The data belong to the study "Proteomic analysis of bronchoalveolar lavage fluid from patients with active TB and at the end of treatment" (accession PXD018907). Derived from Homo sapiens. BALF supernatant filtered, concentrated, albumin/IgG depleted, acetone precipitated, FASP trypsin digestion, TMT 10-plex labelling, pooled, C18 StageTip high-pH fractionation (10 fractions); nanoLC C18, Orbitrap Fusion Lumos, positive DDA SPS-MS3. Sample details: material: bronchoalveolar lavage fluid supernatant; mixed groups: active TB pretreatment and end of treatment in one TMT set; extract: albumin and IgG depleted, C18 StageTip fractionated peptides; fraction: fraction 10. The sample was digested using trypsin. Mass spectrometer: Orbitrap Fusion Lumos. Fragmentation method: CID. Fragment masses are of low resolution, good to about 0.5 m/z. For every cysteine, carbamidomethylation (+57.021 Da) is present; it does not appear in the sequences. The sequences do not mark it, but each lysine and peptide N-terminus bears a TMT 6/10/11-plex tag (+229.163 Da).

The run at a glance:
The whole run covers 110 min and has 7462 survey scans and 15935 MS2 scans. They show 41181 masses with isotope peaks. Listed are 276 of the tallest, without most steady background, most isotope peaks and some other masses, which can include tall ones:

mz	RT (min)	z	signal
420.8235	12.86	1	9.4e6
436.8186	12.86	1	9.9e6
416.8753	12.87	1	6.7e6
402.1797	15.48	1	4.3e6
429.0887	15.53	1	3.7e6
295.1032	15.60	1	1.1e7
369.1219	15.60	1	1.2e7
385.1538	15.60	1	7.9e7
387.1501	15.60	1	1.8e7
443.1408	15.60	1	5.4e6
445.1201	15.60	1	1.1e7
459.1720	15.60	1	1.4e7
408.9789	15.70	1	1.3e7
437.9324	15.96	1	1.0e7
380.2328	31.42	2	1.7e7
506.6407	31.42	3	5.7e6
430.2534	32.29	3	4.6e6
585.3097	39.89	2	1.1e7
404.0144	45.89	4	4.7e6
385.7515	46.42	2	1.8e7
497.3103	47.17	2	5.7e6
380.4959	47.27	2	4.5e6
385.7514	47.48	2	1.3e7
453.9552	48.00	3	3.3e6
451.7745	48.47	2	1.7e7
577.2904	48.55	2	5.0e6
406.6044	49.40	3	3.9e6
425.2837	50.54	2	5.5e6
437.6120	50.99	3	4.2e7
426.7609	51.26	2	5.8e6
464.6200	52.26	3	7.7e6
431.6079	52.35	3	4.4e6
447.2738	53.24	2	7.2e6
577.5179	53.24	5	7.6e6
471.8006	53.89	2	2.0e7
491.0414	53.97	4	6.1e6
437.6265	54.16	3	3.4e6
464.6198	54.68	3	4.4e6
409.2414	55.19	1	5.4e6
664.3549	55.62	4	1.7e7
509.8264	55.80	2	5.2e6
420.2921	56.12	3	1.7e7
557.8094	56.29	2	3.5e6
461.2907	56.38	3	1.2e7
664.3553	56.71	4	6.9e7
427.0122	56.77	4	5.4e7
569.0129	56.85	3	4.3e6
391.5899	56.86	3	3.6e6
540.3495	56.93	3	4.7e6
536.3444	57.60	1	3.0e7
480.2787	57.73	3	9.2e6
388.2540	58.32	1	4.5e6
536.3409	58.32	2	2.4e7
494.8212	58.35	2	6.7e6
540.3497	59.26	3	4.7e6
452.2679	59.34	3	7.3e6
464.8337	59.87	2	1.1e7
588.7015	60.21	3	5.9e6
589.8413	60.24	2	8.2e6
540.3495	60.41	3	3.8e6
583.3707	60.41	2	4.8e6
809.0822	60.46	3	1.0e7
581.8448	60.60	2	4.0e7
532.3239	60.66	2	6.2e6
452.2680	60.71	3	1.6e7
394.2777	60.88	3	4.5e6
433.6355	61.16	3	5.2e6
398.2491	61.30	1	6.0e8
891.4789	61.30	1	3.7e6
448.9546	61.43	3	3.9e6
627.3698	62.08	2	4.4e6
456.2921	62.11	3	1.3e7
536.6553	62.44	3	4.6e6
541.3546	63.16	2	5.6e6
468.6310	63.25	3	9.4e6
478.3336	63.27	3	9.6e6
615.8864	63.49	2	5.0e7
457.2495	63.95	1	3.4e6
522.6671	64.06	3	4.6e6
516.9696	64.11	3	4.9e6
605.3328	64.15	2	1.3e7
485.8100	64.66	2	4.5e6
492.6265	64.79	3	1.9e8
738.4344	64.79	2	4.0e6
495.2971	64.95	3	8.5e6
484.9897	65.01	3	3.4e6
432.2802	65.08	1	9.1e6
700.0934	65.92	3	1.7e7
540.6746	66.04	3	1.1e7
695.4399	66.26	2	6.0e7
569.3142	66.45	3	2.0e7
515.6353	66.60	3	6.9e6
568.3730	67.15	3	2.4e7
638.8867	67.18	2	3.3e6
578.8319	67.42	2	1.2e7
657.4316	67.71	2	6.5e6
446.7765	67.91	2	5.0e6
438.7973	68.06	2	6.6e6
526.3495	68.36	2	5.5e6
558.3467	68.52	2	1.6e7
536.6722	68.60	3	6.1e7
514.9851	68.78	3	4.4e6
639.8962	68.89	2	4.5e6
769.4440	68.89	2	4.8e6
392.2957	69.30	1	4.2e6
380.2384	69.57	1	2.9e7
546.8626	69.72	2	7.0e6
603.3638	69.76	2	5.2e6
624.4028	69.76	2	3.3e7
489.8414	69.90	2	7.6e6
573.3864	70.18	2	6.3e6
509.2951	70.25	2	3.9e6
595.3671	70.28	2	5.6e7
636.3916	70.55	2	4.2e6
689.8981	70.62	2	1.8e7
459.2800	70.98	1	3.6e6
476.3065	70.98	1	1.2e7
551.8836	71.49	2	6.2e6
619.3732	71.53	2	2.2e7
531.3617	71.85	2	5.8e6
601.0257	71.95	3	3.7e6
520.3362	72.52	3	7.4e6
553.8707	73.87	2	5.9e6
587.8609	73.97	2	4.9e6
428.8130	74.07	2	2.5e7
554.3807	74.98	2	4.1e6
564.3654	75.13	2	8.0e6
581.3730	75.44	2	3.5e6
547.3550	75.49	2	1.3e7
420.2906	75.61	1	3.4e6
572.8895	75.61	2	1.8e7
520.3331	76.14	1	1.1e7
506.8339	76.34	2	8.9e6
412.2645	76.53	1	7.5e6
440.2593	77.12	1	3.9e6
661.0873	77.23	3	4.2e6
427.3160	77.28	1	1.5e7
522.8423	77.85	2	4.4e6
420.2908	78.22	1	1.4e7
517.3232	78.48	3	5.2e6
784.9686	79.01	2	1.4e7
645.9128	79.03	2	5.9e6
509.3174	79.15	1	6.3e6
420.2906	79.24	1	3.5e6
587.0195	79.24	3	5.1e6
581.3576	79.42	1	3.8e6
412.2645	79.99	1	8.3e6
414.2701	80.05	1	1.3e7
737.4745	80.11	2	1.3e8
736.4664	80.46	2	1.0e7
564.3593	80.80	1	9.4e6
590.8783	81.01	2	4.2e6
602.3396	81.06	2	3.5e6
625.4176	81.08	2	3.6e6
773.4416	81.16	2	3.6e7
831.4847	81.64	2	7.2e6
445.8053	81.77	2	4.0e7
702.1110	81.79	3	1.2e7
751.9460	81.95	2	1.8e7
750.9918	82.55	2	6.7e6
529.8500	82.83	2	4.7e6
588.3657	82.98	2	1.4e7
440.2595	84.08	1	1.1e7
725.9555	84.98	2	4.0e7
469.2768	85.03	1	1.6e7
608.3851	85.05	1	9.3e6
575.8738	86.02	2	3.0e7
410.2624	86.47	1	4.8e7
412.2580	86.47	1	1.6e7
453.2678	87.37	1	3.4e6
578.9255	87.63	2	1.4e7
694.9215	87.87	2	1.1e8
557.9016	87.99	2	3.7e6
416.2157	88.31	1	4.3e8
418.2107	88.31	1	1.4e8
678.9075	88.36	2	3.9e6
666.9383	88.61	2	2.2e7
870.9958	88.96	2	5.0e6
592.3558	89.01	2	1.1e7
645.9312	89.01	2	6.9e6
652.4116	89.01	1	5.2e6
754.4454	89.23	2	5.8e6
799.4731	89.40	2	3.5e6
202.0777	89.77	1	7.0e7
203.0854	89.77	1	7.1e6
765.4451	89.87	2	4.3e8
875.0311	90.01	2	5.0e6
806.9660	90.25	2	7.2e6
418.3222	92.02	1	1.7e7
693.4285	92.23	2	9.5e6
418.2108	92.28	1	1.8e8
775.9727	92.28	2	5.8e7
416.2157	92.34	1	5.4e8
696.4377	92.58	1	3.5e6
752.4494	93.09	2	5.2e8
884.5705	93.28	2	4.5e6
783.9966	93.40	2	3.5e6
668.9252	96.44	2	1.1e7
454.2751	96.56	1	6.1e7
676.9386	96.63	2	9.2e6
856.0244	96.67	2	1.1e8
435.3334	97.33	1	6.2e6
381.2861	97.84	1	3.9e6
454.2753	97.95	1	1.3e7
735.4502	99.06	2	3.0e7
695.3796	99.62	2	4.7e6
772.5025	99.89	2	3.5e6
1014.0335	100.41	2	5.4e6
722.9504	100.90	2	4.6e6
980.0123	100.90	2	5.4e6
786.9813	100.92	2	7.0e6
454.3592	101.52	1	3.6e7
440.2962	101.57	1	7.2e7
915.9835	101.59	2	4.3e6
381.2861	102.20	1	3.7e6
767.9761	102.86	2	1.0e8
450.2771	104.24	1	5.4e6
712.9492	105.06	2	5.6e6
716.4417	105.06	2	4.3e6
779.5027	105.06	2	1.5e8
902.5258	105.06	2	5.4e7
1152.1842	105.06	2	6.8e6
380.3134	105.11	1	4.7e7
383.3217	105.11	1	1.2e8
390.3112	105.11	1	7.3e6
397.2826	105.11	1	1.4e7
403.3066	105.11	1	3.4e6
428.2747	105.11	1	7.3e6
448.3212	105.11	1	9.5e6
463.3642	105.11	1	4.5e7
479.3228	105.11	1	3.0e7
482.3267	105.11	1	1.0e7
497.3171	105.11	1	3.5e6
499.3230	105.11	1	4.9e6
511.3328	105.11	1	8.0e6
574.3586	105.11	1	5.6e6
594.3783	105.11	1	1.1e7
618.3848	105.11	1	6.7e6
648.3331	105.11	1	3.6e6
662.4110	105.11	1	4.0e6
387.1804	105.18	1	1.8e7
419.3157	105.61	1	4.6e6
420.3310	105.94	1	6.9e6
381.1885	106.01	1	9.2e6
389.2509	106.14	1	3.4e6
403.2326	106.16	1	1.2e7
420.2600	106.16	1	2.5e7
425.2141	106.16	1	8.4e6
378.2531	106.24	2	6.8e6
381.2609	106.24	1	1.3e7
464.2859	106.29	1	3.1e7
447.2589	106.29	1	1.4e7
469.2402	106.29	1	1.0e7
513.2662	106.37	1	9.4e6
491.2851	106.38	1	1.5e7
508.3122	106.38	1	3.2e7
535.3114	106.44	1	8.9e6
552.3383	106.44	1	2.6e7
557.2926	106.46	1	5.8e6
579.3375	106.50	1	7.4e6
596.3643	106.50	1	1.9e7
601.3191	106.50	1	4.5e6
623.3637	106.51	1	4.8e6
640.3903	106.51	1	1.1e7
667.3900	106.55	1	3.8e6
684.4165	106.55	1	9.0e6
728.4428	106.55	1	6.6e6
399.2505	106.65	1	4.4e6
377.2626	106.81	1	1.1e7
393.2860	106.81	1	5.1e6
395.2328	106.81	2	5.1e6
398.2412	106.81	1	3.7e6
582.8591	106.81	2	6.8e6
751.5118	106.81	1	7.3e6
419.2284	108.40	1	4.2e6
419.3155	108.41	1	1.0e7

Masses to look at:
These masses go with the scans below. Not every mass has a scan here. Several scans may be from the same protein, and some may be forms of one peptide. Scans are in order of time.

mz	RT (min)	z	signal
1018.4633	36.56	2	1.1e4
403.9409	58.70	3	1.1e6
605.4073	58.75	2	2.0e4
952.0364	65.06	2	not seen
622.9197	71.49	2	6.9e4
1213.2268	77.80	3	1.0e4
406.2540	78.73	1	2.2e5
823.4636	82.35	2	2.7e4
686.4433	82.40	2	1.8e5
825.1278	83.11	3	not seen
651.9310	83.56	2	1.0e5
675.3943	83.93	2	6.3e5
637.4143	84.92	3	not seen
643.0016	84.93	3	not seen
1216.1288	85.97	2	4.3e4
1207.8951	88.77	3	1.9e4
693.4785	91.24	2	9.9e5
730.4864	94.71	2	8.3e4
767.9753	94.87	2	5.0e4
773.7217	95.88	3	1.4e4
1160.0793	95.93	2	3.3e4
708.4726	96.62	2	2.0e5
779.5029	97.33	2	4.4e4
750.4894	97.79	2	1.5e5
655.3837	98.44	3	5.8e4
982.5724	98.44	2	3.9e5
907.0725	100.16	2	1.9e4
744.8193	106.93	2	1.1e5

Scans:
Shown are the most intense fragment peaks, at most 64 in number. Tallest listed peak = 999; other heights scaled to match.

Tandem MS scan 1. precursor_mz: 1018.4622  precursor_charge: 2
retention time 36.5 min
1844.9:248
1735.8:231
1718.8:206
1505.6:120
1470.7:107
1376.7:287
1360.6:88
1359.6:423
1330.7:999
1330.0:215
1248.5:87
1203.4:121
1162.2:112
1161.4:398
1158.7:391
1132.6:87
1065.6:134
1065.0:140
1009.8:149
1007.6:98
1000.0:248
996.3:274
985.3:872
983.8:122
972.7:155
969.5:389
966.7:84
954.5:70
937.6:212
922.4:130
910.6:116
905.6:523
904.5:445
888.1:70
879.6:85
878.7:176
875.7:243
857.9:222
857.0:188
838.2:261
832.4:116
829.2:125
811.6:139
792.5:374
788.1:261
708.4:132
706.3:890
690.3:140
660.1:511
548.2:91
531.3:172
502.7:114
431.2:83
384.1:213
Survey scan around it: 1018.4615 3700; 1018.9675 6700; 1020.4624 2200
Matched peaks:
b11 1330.7
y6 706.3
b4 660.1
y13-NH3 or a12 1359.6
y11 1161.4
b9 1158.7
y13 1376.7
b16-NH3 1844.9
b6 875.7
y16 1735.8
b2-H2O 384.1
y16-NH3 1718.8
b3 531.3
b7 972.7
precursor-H2O++ 1009.8
y14 1505.6
y11 M+1 1162.2
y9 1007.6
y12 1248.5
b7-H2O 954.5
Match: ATEEQSPGEGDGNCVTR
Assignment confidence: 0.99
From: Ceruloplasmin (CP, P00450)

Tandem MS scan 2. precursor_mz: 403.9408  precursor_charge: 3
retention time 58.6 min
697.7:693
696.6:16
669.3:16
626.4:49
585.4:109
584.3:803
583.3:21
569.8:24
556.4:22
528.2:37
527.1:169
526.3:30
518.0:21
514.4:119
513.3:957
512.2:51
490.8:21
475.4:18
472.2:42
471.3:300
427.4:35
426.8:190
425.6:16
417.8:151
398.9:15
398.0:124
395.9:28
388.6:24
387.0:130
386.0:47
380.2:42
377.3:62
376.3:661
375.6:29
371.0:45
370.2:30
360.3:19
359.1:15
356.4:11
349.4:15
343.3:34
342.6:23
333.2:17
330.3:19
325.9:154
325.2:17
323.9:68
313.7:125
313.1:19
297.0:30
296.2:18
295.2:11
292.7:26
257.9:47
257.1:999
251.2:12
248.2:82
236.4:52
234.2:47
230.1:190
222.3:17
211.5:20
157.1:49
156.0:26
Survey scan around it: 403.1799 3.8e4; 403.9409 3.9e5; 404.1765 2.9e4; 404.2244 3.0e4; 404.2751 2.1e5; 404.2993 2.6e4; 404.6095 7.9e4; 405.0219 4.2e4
Matched peaks:
y2 or b3 513.3
y3 584.3
y1 376.3
b6++ 417.8
b4++ 313.7
precursor-H2O+++ 398.0
y3 M+1 585.4
y1 M+1 377.3
b4 626.4
y3++ 292.7
Match: VIALAHK
Assignment confidence: 0.85
From: Probable cation-transporting ATPase 13A5 (ATP13A5, Q4VNC0)

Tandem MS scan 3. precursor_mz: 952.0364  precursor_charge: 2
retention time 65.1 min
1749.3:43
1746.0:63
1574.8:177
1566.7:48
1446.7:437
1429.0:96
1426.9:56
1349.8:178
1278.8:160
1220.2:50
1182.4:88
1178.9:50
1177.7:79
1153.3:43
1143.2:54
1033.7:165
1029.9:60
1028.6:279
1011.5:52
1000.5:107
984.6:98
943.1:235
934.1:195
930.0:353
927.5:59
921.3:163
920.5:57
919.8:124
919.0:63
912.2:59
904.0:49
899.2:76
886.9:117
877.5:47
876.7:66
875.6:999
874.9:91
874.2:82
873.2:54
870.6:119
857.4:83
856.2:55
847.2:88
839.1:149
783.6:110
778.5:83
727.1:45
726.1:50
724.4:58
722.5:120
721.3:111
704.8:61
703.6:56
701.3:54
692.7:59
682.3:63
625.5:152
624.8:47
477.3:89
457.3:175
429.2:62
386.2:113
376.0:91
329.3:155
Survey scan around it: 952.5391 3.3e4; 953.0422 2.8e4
Matched peaks:
y6 875.6
y13 1446.7
b10 1028.6
precursor-H2O++ 943.1
y12 1349.8
y15 1574.8
b3 457.3
y8 1033.7
y11 1278.8
b1 329.3
b5 625.5
b8 870.6
b2 386.2
y4 721.3
b7 783.6
y1 376.0
y2 477.3
y5 778.5
y6-H2O 857.4
y10 1177.7
y6 M+1 876.7
a3 429.2
b9 927.5
y4-H2O 703.6
b14 1426.9
Match: VGAPATGSGTPGPFTK
Assignment confidence: 0.99
From: Chitotriosidase-1 (CHIT1, Q13231)

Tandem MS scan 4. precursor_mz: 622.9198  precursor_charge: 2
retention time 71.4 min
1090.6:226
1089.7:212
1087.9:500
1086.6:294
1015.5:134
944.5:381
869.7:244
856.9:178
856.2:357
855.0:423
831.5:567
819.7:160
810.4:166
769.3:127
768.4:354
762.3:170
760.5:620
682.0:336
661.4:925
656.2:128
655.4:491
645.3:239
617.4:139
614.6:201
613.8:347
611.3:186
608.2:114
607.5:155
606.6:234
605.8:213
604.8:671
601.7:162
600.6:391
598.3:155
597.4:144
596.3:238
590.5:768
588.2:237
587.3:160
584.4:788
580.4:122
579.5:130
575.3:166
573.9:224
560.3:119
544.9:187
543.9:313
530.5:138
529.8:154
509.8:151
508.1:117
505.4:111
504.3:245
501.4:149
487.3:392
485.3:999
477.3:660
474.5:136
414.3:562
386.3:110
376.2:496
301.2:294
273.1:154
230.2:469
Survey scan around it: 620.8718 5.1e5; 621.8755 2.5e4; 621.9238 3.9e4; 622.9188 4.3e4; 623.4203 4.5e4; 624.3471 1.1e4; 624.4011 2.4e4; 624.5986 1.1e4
Matched peaks:
b3 485.3
y4 661.4
b4 584.4
y3 590.5
y2 477.3
y5 760.5
y6 831.5
b2 414.3
y1 376.2
b5 655.4
y7 944.5
b6 768.4
precursor-H2O++ 613.8
b1 301.2
a1 273.1
b5 M+1 656.2
b6 M+1 769.3
a2 386.3
Match: ALAVALTK
Assignment confidence: 0.99
From: Lysosomal alpha-glucosidase (GAA, P10253)

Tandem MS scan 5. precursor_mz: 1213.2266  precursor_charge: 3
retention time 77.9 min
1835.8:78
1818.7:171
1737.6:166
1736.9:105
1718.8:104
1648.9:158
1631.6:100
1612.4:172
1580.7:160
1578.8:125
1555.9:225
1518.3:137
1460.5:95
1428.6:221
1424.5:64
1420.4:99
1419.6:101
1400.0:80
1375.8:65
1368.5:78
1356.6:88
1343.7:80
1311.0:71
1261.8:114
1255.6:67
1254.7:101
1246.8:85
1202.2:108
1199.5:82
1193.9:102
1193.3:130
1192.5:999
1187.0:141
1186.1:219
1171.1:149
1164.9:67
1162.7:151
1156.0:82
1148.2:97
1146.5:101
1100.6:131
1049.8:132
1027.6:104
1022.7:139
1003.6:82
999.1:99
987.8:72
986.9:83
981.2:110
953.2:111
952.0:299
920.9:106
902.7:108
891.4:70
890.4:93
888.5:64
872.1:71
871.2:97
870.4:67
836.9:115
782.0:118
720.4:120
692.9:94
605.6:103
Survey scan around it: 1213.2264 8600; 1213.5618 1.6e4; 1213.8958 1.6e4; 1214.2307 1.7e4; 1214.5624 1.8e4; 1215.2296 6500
Matched peaks:
y23++ 1192.5
b15++ 952.0
b8-NH3 1100.6
b4 720.4
b14++ 902.7
b3 605.6
b9 1254.7
y13 1419.6
y13 M+1 1420.4
b6 890.4
b24++ 1356.6
b7 1003.6
b25++ 1400.0
b9 M+1 1255.6
y27++ 1424.5
Match: IYVDAVINHM[Oxidation]CGNAVSAGTSSTCGSYFNPGSR
Assignment confidence: 0.90
From: Alpha-amylase 1A (AMY1A, P0DUB6) (or a close relative)

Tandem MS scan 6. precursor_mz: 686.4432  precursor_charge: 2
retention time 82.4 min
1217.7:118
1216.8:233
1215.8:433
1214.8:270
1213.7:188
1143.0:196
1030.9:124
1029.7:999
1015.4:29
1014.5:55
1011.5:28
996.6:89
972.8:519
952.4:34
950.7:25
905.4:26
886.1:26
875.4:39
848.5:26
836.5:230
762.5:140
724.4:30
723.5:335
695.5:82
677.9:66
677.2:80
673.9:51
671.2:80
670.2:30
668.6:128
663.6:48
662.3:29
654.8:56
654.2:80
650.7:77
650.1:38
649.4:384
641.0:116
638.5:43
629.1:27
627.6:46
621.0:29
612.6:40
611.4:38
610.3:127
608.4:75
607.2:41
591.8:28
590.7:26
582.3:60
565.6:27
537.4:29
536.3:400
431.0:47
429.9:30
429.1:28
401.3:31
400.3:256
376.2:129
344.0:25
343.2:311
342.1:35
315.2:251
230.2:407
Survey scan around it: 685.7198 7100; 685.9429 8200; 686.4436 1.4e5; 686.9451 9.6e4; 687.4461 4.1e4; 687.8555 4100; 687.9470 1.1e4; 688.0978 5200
Matched peaks:
y7 1029.7
y6 972.8
y2 536.3
y3 649.4
b5 723.5
b1 343.2
b2 400.3
a1 315.2
b6 836.5
y4 762.5
y1 376.2
b4 610.3
y7 M+1 1030.9
b7 996.6
a5 695.5
precursor-H2O++ 677.2
b4 M+1 611.4
b2 M+1 401.3
b5 M+1 724.4
y2 M+1 537.4
Match: IGPLIICK
Assignment confidence: 0.99
From: Ceruloplasmin (CP, P00450) (or a close relative)

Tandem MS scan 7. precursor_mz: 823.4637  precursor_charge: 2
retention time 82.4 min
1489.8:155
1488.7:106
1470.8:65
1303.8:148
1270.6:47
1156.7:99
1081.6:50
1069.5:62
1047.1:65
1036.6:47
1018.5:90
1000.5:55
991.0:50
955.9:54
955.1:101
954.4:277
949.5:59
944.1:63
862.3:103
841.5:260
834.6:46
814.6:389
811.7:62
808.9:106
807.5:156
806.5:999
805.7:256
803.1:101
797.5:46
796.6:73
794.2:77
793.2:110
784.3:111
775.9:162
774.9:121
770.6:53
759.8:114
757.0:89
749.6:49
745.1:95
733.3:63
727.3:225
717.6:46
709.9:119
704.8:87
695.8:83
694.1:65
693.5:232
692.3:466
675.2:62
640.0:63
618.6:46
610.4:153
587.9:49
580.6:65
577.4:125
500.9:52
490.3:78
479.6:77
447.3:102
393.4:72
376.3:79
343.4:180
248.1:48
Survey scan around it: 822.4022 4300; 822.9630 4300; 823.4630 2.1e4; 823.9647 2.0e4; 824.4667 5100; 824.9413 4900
Matched peaks:
b4 692.3
precursor-H2O++ 814.6
y7 954.4
y6 841.5
b5 805.7
b4 M+1 693.5
b1 343.4
y3 610.4
y10 1303.8
b3 577.4
y5 784.3
b6 862.3
y2 447.3
y9 1156.7
b8-H2O 1018.5
y1 376.3
b2 490.3
y8 1069.5
b7 949.5
b10 1270.6
b8 1036.6
Match: LFSDLGSSYAK
Assignment confidence: 0.99
From: Protein FAM3D (FAM3D, Q96BQ1)

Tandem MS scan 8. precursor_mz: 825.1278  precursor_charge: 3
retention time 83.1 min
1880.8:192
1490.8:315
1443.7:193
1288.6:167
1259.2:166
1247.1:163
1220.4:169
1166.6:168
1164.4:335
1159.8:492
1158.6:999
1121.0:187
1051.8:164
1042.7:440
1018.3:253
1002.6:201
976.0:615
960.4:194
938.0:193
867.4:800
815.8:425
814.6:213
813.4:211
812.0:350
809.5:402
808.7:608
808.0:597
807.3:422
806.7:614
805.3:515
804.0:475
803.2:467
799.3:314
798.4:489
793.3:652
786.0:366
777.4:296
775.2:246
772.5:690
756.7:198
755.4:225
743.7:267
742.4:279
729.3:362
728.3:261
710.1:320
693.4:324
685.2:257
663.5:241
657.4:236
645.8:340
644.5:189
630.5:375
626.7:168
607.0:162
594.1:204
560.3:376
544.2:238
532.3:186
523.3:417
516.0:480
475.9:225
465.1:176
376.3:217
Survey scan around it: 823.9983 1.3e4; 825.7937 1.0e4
Matched peaks:
b11++ 867.4
b13++ 976.0
b5++ 516.0
y14++ 1042.7
y2 523.3
b3 560.3
b8++ 693.4
b9++ 728.3
y6 1018.3
y1 376.3
y8++ or y3 594.1
a5 1002.6
y10 1443.7
b7++ 644.5
a3 532.3
Match: CGLIKPCPANYFAFK
Assignment confidence: 0.99
From: Protein FAM3D (FAM3D, Q96BQ1)

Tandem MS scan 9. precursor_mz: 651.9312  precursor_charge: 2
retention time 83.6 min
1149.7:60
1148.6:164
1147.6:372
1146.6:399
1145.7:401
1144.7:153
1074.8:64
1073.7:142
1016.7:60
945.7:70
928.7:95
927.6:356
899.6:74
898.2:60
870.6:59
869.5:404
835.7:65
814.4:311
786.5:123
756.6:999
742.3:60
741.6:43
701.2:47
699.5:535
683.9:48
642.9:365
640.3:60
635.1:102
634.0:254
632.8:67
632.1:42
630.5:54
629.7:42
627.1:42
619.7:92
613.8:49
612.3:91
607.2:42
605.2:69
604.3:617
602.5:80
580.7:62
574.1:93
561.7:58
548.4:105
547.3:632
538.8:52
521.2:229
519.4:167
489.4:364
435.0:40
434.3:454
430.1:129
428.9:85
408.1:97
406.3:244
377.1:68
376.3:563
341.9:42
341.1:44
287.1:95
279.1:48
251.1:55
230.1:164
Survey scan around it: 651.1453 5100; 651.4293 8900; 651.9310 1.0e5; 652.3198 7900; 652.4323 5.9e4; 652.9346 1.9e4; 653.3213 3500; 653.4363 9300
Matched peaks:
y5 756.6
b3 547.3
b4 604.3
y1 376.3
y4 699.5
b2 434.3
y6 869.5
precursor-H2O++ 642.9
y2 489.4
b7 927.6
b6 814.4
a2 406.3
a3 519.4
a6 786.5
b3 M+1 548.4
b1 287.1
b7 M+1 928.7
y3 602.5
a7 899.6
b4 M+1 605.2
y1 M+1 377.1
y7 1016.7
y6 M+1 870.6
Match: GFLGPIIK
Assignment confidence: 0.99
From: Ceruloplasmin (CP, P00450)

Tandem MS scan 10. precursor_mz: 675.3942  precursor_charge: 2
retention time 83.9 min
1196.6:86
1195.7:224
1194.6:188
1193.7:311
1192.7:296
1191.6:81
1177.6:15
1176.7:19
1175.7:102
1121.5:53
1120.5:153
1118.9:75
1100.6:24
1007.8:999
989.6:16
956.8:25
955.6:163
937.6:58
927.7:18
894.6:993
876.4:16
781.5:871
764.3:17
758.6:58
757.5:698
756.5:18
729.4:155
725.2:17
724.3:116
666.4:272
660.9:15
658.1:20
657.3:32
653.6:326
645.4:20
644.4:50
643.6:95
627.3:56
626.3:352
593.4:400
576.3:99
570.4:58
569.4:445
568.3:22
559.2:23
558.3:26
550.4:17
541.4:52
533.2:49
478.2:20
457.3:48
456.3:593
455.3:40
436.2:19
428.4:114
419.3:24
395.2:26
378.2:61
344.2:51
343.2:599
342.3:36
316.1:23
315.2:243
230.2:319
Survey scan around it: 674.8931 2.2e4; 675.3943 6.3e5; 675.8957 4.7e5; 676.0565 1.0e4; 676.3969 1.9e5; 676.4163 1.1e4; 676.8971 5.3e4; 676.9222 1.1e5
Matched peaks:
y9 1007.8
y8 894.6
y7 781.5
b5 757.5
b1 343.2
b2 456.3
b3 569.4
y5 593.4
b4 626.3
precursor-H2O++ 666.4
a1 315.2
b7 955.6
a5 729.4
y6 724.3
a2 428.4
b9 1175.7
y5-NH3 576.3
b8 1118.9
y3-NH3 378.2
b3 M+1 570.4
b7-H2O 937.6
b5 M+1 758.6
b4 M+1 627.3
a3 541.4
b2 M+1 457.3
y3 395.2
b7 M+1 956.8
b8-H2O 1100.6
y4-H2O 478.2
b9 M+1 1176.7
y6 M+1 725.2
Match: LILGMPTYGR
Assignment confidence: 0.99
From: Chitotriosidase-1 (CHIT1, Q13231)

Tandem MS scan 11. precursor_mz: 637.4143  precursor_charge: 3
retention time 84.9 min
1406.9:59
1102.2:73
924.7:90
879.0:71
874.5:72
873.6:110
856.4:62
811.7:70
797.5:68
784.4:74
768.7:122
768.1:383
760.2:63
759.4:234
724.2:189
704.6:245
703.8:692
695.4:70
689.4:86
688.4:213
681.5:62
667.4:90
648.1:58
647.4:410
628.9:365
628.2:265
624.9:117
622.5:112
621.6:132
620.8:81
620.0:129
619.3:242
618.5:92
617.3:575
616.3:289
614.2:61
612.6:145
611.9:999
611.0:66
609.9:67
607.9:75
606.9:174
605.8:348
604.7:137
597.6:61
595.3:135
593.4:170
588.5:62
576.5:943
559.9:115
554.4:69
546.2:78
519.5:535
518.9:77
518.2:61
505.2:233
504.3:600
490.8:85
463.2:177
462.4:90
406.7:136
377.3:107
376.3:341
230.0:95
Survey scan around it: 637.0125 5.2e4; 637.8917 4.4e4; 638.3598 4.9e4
Matched peaks:
b10++ 611.9
b9++ 576.5
b12++ 703.8
y2 504.3
y3 617.3
b8++ 519.5
b11++ 647.4
b13++ 768.1
y1 376.3
y5 759.4
y2 M+1 505.2
y4 688.4
b7++ 463.2
b6++ 406.7
y6 873.6
y1 M+1 377.3
y3 M+1 618.5
b7 924.7
y4 M+1 689.4
y6 M+1 874.5
y5 M+1 760.2
b12 1406.9
Match: RLAAVALINAAIQK
Assignment confidence: 0.99
From: Ras GTPase-activating-like protein IQGAP1 (IQGAP1, P46940)

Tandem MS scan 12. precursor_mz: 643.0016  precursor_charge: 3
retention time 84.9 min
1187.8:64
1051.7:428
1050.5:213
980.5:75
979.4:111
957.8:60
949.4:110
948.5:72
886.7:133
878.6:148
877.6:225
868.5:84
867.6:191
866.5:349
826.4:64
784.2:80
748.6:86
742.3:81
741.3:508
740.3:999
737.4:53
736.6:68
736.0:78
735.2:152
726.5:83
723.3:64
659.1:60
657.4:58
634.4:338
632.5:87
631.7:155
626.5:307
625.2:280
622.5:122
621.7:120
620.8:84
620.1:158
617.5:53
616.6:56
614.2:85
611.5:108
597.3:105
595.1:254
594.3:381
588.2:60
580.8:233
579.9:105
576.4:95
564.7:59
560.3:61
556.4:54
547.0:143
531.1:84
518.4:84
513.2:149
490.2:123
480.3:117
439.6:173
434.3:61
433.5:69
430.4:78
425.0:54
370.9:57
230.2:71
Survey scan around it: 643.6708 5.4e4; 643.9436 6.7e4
Matched peaks:
y6 740.3
y6 M+1 741.3
b9++ 594.3
b6 866.5
b8 1050.5
b6 M+1 867.6
y7++ 439.6
b5 735.2
b3-H2O 513.2
b7++ 490.2
y4 480.3
b7 979.4
y10++ 597.3
y13++ 748.6
b3 or y9++ 531.1
y14++ 784.2
y7-H2O++ 430.4
b7 M+1 980.5
y8 948.5
y6-NH3 723.3
b9 1187.8
b13++ 826.4
b4 588.2
y6++ 370.9
Match: MAVGFMLAHPYGFTR
Assignment confidence: 0.99
From: Alpha-amylase 1A (AMY1A, P0DUB6) (or a close relative)

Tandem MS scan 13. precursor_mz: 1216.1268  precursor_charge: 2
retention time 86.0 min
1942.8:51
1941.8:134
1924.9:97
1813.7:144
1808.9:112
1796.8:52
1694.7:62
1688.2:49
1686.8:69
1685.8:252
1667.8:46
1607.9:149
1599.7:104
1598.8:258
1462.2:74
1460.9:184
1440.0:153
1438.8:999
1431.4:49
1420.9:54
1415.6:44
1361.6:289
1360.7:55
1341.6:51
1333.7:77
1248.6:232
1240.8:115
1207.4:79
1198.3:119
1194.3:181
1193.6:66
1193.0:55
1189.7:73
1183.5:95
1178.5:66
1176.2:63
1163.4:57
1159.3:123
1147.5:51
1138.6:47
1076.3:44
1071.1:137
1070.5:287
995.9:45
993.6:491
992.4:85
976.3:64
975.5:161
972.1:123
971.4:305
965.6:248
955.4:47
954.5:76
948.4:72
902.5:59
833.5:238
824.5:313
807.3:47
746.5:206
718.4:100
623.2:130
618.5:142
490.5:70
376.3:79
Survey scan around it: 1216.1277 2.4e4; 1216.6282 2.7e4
Matched peaks:
y11 1438.8
b6 993.6
y5 824.5
y6 971.4
b10 1361.6
y7 1070.5
y12 1598.8
y13 1685.8
a6 965.6
b5 833.5
b9 1248.6
b4 746.5
b11 1460.9
b6-H2O 975.5
y11 M+1 1440.0
b12 1607.9
y14 1813.7
b3 618.5
y15 1941.8
y3 623.2
y9 1240.8
b14 1808.9
y12 M+1 1599.7
a4 718.4
y15-NH3 1924.9
y8 1183.5
y1 376.3
a10 1333.7
y6-NH3 954.5
b2 490.5
y13 M+1 1686.8
b6-H2O M+1 976.3
b13 1694.7
y11-H2O 1420.9
y14-NH3 1796.8
y15 M+1 1942.8
y10 1341.6
y6-NH3 M+1 955.4
y5-NH3 807.3
y13-H2O 1667.8
Match: LFQQSCPTGLVFSNSCK
Assignment confidence: 0.99
From: Chitotriosidase-1 (CHIT1, Q13231)

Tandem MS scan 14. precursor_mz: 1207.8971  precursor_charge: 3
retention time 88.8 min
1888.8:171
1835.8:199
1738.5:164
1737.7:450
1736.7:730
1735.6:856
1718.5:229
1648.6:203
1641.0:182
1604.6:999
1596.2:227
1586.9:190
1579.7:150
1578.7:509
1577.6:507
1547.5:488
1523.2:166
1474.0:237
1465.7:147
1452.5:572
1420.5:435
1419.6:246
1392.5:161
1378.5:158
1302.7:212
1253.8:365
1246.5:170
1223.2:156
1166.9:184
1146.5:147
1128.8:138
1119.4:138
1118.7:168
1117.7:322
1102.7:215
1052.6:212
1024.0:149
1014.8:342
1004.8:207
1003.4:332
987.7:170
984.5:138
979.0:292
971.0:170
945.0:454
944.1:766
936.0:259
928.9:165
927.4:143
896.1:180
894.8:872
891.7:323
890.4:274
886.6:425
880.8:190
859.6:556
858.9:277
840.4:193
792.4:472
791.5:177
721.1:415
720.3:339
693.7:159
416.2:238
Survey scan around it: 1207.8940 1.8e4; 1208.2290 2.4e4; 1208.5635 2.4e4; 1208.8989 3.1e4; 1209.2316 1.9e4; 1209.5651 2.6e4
Relative to scan 5, the neutral mass is about 15.99 Da lighter. The peaks in common include scan 5's b4, b6, b7 and y13. Moved by the same mass, divided by the ion's charge: scan 5's b14++ to 894.8, b15++ to 944.1.
Matched peaks:
b14++ 894.8
y17 1735.6
b15++ 944.1
y17 M+1 1736.7
y15 M+1 1578.7
y15 1577.6
b4 720.3
b7 1003.4
b8 1117.7
b13++ 858.9
b6 890.4
y13 1419.6
y4 416.2
y16 1648.6
y7 840.4
b5 791.5
y19-NH3 1888.8
b16++ 987.7
b8 M+1 1118.7
y8 927.4
y9 984.5
Match: IYVDAVINHMCGNAVSAGTSSTCGSYFNPGSR
Assignment confidence: 0.99
From: Alpha-amylase 1A (AMY1A, P0DUB6) (or a close relative)

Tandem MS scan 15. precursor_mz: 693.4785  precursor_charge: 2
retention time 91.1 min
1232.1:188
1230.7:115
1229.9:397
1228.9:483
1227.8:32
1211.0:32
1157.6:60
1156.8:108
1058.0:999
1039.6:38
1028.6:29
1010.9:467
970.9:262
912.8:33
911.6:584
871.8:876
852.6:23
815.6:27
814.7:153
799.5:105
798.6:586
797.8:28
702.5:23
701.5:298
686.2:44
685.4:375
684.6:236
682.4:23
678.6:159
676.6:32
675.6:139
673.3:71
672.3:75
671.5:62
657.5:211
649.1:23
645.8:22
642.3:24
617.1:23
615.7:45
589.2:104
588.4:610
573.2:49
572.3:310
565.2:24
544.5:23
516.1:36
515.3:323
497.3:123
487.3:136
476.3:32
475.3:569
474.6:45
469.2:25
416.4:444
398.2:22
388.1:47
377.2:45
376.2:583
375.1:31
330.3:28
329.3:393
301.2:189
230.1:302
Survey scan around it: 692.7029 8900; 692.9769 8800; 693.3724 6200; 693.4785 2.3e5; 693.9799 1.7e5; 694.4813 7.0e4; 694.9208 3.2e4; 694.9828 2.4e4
Matched peaks:
y8 1058.0
y6 871.8
y3 588.4
b6 798.6
b7 911.6
y1 376.2
y2 475.3
b8 1010.9
b2 416.4
b1 329.3
b5 685.4
b3 515.3
b4 572.3
y4 701.5
y7 970.9
a5 657.5
a1 301.2
y5 814.7
a3 487.3
b3-H2O 497.3
b6 M+1 799.5
y3 M+1 589.2
b4 M+1 573.2
y1 M+1 377.2
b5 M+1 686.2
y8-H2O 1039.6
b3 M+1 516.1
b7 M+1 912.8
y2 M+1 476.3
y5 M+1 815.6
y4 M+1 702.5
b2-H2O 398.2
Match: VSVGLLLVK
Assignment confidence: 0.99
From: Pancreatic adenocarcinoma up-regulated factor (ZG16B, Q96DA0)

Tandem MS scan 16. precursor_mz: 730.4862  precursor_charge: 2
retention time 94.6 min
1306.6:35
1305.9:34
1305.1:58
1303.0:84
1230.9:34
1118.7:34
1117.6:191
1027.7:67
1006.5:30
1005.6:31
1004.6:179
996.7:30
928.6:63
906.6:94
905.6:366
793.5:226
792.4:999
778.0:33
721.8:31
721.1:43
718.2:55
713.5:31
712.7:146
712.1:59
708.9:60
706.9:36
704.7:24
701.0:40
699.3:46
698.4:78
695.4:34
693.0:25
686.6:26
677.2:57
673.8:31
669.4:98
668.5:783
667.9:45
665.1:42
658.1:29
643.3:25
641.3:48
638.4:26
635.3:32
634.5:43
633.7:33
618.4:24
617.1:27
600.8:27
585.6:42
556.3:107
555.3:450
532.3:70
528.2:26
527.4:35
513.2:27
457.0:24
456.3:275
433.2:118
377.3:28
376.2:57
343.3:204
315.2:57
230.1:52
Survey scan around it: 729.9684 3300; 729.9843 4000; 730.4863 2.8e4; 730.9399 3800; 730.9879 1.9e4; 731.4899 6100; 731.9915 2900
Matched peaks:
y5 792.4
b4 668.5
b3 555.3
y6 905.6
b2 456.3
y5 M+1 793.5
b1 343.3
y8 1117.6
y7 1004.6
y2 433.2
b3 M+1 556.3
b4 M+1 669.4
y6 M+1 906.6
y3 532.3
b7 1027.7
b6 928.6
a1 315.2
y1 376.2
a3 527.4
y4 695.4
y8 M+1 1118.7
y7 M+1 1005.6
Match: ILVLPYVGK
Assignment confidence: 0.99
From: Serpin B6 (SERPINB6, P35237)

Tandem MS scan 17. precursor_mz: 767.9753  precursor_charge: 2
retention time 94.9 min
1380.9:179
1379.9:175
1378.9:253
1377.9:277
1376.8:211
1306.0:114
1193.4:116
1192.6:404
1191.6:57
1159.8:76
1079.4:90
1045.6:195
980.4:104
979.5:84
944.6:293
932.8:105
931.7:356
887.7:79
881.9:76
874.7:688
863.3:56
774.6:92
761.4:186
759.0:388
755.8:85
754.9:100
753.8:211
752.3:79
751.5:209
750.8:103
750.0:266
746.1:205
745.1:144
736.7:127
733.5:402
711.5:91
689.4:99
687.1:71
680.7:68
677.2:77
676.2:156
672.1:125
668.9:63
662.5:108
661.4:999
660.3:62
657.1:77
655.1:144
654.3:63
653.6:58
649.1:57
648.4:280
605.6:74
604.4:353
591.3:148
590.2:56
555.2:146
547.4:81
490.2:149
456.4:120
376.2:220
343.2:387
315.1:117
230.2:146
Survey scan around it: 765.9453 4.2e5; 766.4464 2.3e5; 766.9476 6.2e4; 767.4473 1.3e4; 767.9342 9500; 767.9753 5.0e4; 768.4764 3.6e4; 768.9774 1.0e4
Matched peaks:
y4 661.4
b6 874.7
y9 1192.6
precursor-H2O++ 759.0
b1 343.2
b7 931.7
y3 604.4
y7 944.6
b4 648.4
y1 376.2
y8 1045.6
b5 761.4
b2 490.2
b3 591.3
a1 315.1
y4 M+1 662.5
b7 M+1 932.8
y5 774.6
y6 887.7
b9 1159.8
Match: IFTGLIGPMK
Assignment confidence: 0.99
From: Ceruloplasmin (CP, P00450)

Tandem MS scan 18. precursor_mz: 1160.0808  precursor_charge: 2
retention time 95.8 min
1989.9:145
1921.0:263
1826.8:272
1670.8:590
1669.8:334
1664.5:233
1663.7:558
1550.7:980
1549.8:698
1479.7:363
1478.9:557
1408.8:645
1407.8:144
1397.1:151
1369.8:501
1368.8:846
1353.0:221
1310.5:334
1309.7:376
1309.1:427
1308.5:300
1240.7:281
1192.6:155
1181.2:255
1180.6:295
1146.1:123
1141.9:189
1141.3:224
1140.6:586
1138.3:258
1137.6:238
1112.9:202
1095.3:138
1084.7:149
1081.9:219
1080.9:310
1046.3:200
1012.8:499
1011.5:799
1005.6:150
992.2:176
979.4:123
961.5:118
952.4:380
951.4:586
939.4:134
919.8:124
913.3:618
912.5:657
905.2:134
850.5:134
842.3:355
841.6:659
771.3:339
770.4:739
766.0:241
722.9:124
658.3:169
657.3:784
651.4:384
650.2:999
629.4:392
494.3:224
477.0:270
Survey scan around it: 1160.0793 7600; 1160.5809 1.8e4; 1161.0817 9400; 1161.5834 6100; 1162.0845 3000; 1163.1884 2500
Matched peaks:
y5 650.2
b10 1368.8
b7 1011.5
b3 657.3
b4 770.4
y13 1549.8
b5 841.6
b6 912.5
y7 951.4
b8 1140.6
b10 M+1 1369.8
a3 629.4
y5 M+1 651.4
y7 M+1 952.4
b4 M+1 771.3
b12 1669.8
y10 1308.5
b2 494.3
b3 M+1 658.3
y11 1407.8
Match: TYYIAAVEVEWDYSPQR
Assignment confidence: 0.99
From: Ceruloplasmin (CP, P00450)

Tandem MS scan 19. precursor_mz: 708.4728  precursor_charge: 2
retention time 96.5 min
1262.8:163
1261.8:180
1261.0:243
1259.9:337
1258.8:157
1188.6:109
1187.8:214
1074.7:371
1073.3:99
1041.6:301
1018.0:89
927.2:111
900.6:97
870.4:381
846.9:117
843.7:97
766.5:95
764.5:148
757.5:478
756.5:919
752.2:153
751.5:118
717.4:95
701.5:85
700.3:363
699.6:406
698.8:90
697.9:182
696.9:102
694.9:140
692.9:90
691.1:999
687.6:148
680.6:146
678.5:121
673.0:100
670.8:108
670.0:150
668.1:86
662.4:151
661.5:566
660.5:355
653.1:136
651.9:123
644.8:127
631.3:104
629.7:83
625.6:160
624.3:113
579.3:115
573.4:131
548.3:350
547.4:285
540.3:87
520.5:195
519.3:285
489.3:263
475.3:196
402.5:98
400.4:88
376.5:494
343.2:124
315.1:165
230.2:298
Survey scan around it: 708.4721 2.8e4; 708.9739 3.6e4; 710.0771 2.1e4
Compared with scan 9, the neutral mass is about 113.08 Da heavier. Shared peaks include scan 9's y1, y2 and y5. Shifted by that mass: that scan's b1 to 400.4 (b2 here), b2 to 547.4 (b3 here), b3 to 660.5 (b4 here), b4 to 717.4 (b5 here).
Matched peaks:
y5 756.5
y1 376.5
y5 M+1 757.5
b4 660.5
a3 519.3
b3 547.4
y2 489.3
b1 343.2
b5 717.4
b2 400.4
Match: LGFLGPIIK
Assignment confidence: 0.99
From: Ceruloplasmin (CP, P00450)

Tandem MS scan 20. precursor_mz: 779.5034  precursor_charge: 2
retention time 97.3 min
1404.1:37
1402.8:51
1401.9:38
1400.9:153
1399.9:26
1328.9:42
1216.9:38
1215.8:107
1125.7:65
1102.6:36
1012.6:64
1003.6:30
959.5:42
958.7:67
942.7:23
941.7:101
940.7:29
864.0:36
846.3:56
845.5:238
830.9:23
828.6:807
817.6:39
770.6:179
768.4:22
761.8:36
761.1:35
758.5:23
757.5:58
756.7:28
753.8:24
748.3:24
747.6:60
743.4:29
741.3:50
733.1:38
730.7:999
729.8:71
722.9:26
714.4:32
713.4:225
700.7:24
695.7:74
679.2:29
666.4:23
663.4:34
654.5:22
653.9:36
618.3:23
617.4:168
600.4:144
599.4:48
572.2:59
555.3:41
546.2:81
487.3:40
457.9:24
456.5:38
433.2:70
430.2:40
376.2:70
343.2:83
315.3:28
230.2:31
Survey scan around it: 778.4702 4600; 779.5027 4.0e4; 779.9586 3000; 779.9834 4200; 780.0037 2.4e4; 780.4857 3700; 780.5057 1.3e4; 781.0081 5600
Matched peaks:
y5 730.7
b6 828.6
y6 845.5
b5 713.4
precursor-H2O++ 770.6
y4 617.4
b4 600.4
y10 1215.8
b7 941.7
b1 343.2
y3 546.2
y2 433.2
y1 376.2
y7 958.7
b9 1125.7
b8 1012.6
a4 572.2
y6 M+1 846.3
b3 487.3
b2 430.2
y10 M+1 1216.9
b5 M+1 714.4
y7-H2O 940.7
a1 315.3
b7 M+1 942.7
y4 M+1 618.3
Match: LSGLLDLALGK
Assignment confidence: 0.99
From: Alpha-amylase 1A (AMY1A, P0DUB6)

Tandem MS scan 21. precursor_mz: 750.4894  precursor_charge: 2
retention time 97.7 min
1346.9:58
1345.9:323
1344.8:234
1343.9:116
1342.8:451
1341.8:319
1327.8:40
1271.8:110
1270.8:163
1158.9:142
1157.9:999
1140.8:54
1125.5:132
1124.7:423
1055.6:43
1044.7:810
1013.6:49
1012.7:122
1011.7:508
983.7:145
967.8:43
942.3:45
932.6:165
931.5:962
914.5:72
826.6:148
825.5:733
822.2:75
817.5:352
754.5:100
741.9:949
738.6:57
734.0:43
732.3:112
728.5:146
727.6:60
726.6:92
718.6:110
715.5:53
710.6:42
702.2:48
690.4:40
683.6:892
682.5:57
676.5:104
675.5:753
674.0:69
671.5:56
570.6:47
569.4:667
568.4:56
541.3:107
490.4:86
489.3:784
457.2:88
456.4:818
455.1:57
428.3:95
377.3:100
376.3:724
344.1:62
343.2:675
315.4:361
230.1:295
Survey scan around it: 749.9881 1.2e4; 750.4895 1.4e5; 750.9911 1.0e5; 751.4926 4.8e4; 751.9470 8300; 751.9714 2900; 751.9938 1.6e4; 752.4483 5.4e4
Matched peaks:
y8 1157.9
y6 931.5
precursor-H2O++ 741.9
b2 456.4
y7 1044.7
y2 489.3
y3 675.5
b6 825.5
y1 376.3
b1 343.2
b3 569.4
b7 1011.7
b8 1124.7
a1 315.4
y5 817.5
y6 M+1 932.6
b6 M+1 826.6
y8 M+1 1158.9
b8 M+1 1125.5
b7 M+1 1012.7
a3 541.3
y3 M+1 676.5
b5 754.5
y1 M+1 377.3
a2 428.3
b2 M+1 457.2
y2 M+1 490.4
y6-NH3 914.5
y8-NH3 1140.8
b3 M+1 570.6
Match: ILLNAAWLK
Assignment confidence: 0.99
From: Puromycin-sensitive aminopeptidase (NPEPPS, P55786)

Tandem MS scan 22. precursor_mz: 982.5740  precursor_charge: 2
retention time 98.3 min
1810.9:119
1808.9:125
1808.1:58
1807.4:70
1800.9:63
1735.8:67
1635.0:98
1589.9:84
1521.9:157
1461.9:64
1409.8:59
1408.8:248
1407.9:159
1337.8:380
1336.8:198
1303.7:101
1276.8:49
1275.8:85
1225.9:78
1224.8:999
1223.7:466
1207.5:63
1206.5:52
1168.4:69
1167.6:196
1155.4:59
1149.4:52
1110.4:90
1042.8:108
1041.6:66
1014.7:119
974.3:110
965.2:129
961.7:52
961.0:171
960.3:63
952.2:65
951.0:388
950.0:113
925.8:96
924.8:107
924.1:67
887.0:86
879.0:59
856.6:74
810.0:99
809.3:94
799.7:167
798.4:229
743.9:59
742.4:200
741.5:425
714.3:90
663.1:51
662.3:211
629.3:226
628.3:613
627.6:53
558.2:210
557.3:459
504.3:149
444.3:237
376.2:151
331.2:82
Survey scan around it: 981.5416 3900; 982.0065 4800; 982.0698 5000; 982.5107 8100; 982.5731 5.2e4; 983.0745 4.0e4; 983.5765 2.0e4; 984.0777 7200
Matched peaks:
b4 628.3
y9 1223.7
b3 557.3
b5 741.5
b2 444.3
b6 798.4
b4 M+1 629.3
y4 662.3
b3 M+1 558.2
b5 M+1 742.4
y10 1336.8
y11 1407.9
y1 376.2
y2 504.3
precursor-NH3++ 974.3
y5 809.3
b1 331.2
b8 1041.6
b9 1155.4
y9-NH3 1206.5
y4 M+1 663.1
Match: TLLAIGGWNFGTQK
Assignment confidence: 0.99
From: Chitotriosidase-1 (CHIT1, Q13231)

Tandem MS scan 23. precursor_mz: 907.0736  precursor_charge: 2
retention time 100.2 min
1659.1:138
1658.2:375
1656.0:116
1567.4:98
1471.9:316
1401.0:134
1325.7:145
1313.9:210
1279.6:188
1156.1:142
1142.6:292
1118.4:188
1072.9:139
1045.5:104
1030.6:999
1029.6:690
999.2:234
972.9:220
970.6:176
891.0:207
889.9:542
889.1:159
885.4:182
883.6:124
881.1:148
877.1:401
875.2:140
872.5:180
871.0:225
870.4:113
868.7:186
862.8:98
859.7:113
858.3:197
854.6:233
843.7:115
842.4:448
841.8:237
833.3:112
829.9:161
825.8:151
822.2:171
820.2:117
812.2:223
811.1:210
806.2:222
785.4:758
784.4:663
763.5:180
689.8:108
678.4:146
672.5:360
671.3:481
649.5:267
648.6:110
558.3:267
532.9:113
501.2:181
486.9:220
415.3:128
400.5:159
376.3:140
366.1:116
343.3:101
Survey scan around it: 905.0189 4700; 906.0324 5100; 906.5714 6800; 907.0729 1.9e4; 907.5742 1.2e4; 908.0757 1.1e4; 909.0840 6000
Relative to scan 6, the neutral mass is about 441.26 Da heavier. The peaks in common include scan 6's b1, y1, y3 and y7.
Matched peaks:
y7 1029.6
b6 784.4
b5 671.3
y8 1142.6
y3 649.5
b4 558.3
y6++ 486.9
b3 501.2
y1 376.3
b1 343.3
Match: IASGLIGPLIICK
Assignment confidence: 0.99
From: Ceruloplasmin (CP, P00450)

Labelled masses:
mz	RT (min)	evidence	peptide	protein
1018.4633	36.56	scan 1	ATEEQSPGEGDGNCVTR	CP
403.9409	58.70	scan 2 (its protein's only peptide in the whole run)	VIALAHK	ATP13A5 (rests on one peptide)
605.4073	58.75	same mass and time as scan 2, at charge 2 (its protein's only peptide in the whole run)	VIALAHK	ATP13A5 (rests on one peptide)
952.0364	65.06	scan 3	VGAPATGSGTPGPFTK	CHIT1
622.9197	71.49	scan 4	ALAVALTK	GAA
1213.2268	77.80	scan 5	IYVDAVINHM[Oxidation]CGNAVSAGTSSTCGSYFNPGSR	AMY1A (or a close relative)
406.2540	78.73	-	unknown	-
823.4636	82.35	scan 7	LFSDLGSSYAK	FAM3D
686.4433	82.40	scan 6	IGPLIICK	CP (or a close relative)
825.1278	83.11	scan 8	CGLIKPCPANYFAFK	FAM3D
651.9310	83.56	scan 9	GFLGPIIK	CP
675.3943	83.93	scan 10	LILGMPTYGR	CHIT1
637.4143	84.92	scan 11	RLAAVALINAAIQK	IQGAP1
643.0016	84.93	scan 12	MAVGFMLAHPYGFTR	AMY1A (or a close relative)
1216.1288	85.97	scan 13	LFQQSCPTGLVFSNSCK	CHIT1
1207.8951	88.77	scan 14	IYVDAVINHMCGNAVSAGTSSTCGSYFNPGSR	AMY1A (or a close relative)
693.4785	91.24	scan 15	VSVGLLLVK	ZG16B
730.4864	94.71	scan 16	ILVLPYVGK	SERPINB6
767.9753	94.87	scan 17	IFTGLIGPMK	CP
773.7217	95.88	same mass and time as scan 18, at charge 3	TYYIAAVEVEWDYSPQR	CP
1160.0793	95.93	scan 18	TYYIAAVEVEWDYSPQR	CP
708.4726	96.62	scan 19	LGFLGPIIK	CP
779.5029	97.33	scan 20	LSGLLDLALGK	AMY1A
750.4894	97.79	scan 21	ILLNAAWLK	NPEPPS
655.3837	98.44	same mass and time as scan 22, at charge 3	TLLAIGGWNFGTQK	CHIT1
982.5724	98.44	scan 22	TLLAIGGWNFGTQK	CHIT1
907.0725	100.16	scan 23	IASGLIGPLIICK	CP
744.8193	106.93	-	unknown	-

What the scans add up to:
- Scans 1, 6, 9, 17, 18, 19 and 23: 7 peptides of Ceruloplasmin (CP, P00450). These scans cover residues 90-98, 161-177, 189-201, 549-558 and 733-749 of its 1065 residues. 1 of the peptides could also come from a close relative.
- Scans 3, 10, 13 and 22: 4 peptides of Chitotriosidase-1 (CHIT1, Q13231). These scans cover residues 92-105, 260-269, 281-296 and 445-461 of its 466 residues.
- Scans 5, 12, 14 and 20: 3 peptides of Alpha-amylase 1A (AMY1A, P0DUB6). These scans cover residues 108-139, 177-187 and 338-352 of its 511 residues. 2 of the peptides could also come from a close relative.
- Scans 7 and 8: 2 peptides of Protein FAM3D (FAM3D, Q96BQ1). These scans cover residues 55-69 and 161-171 of its 224 residues.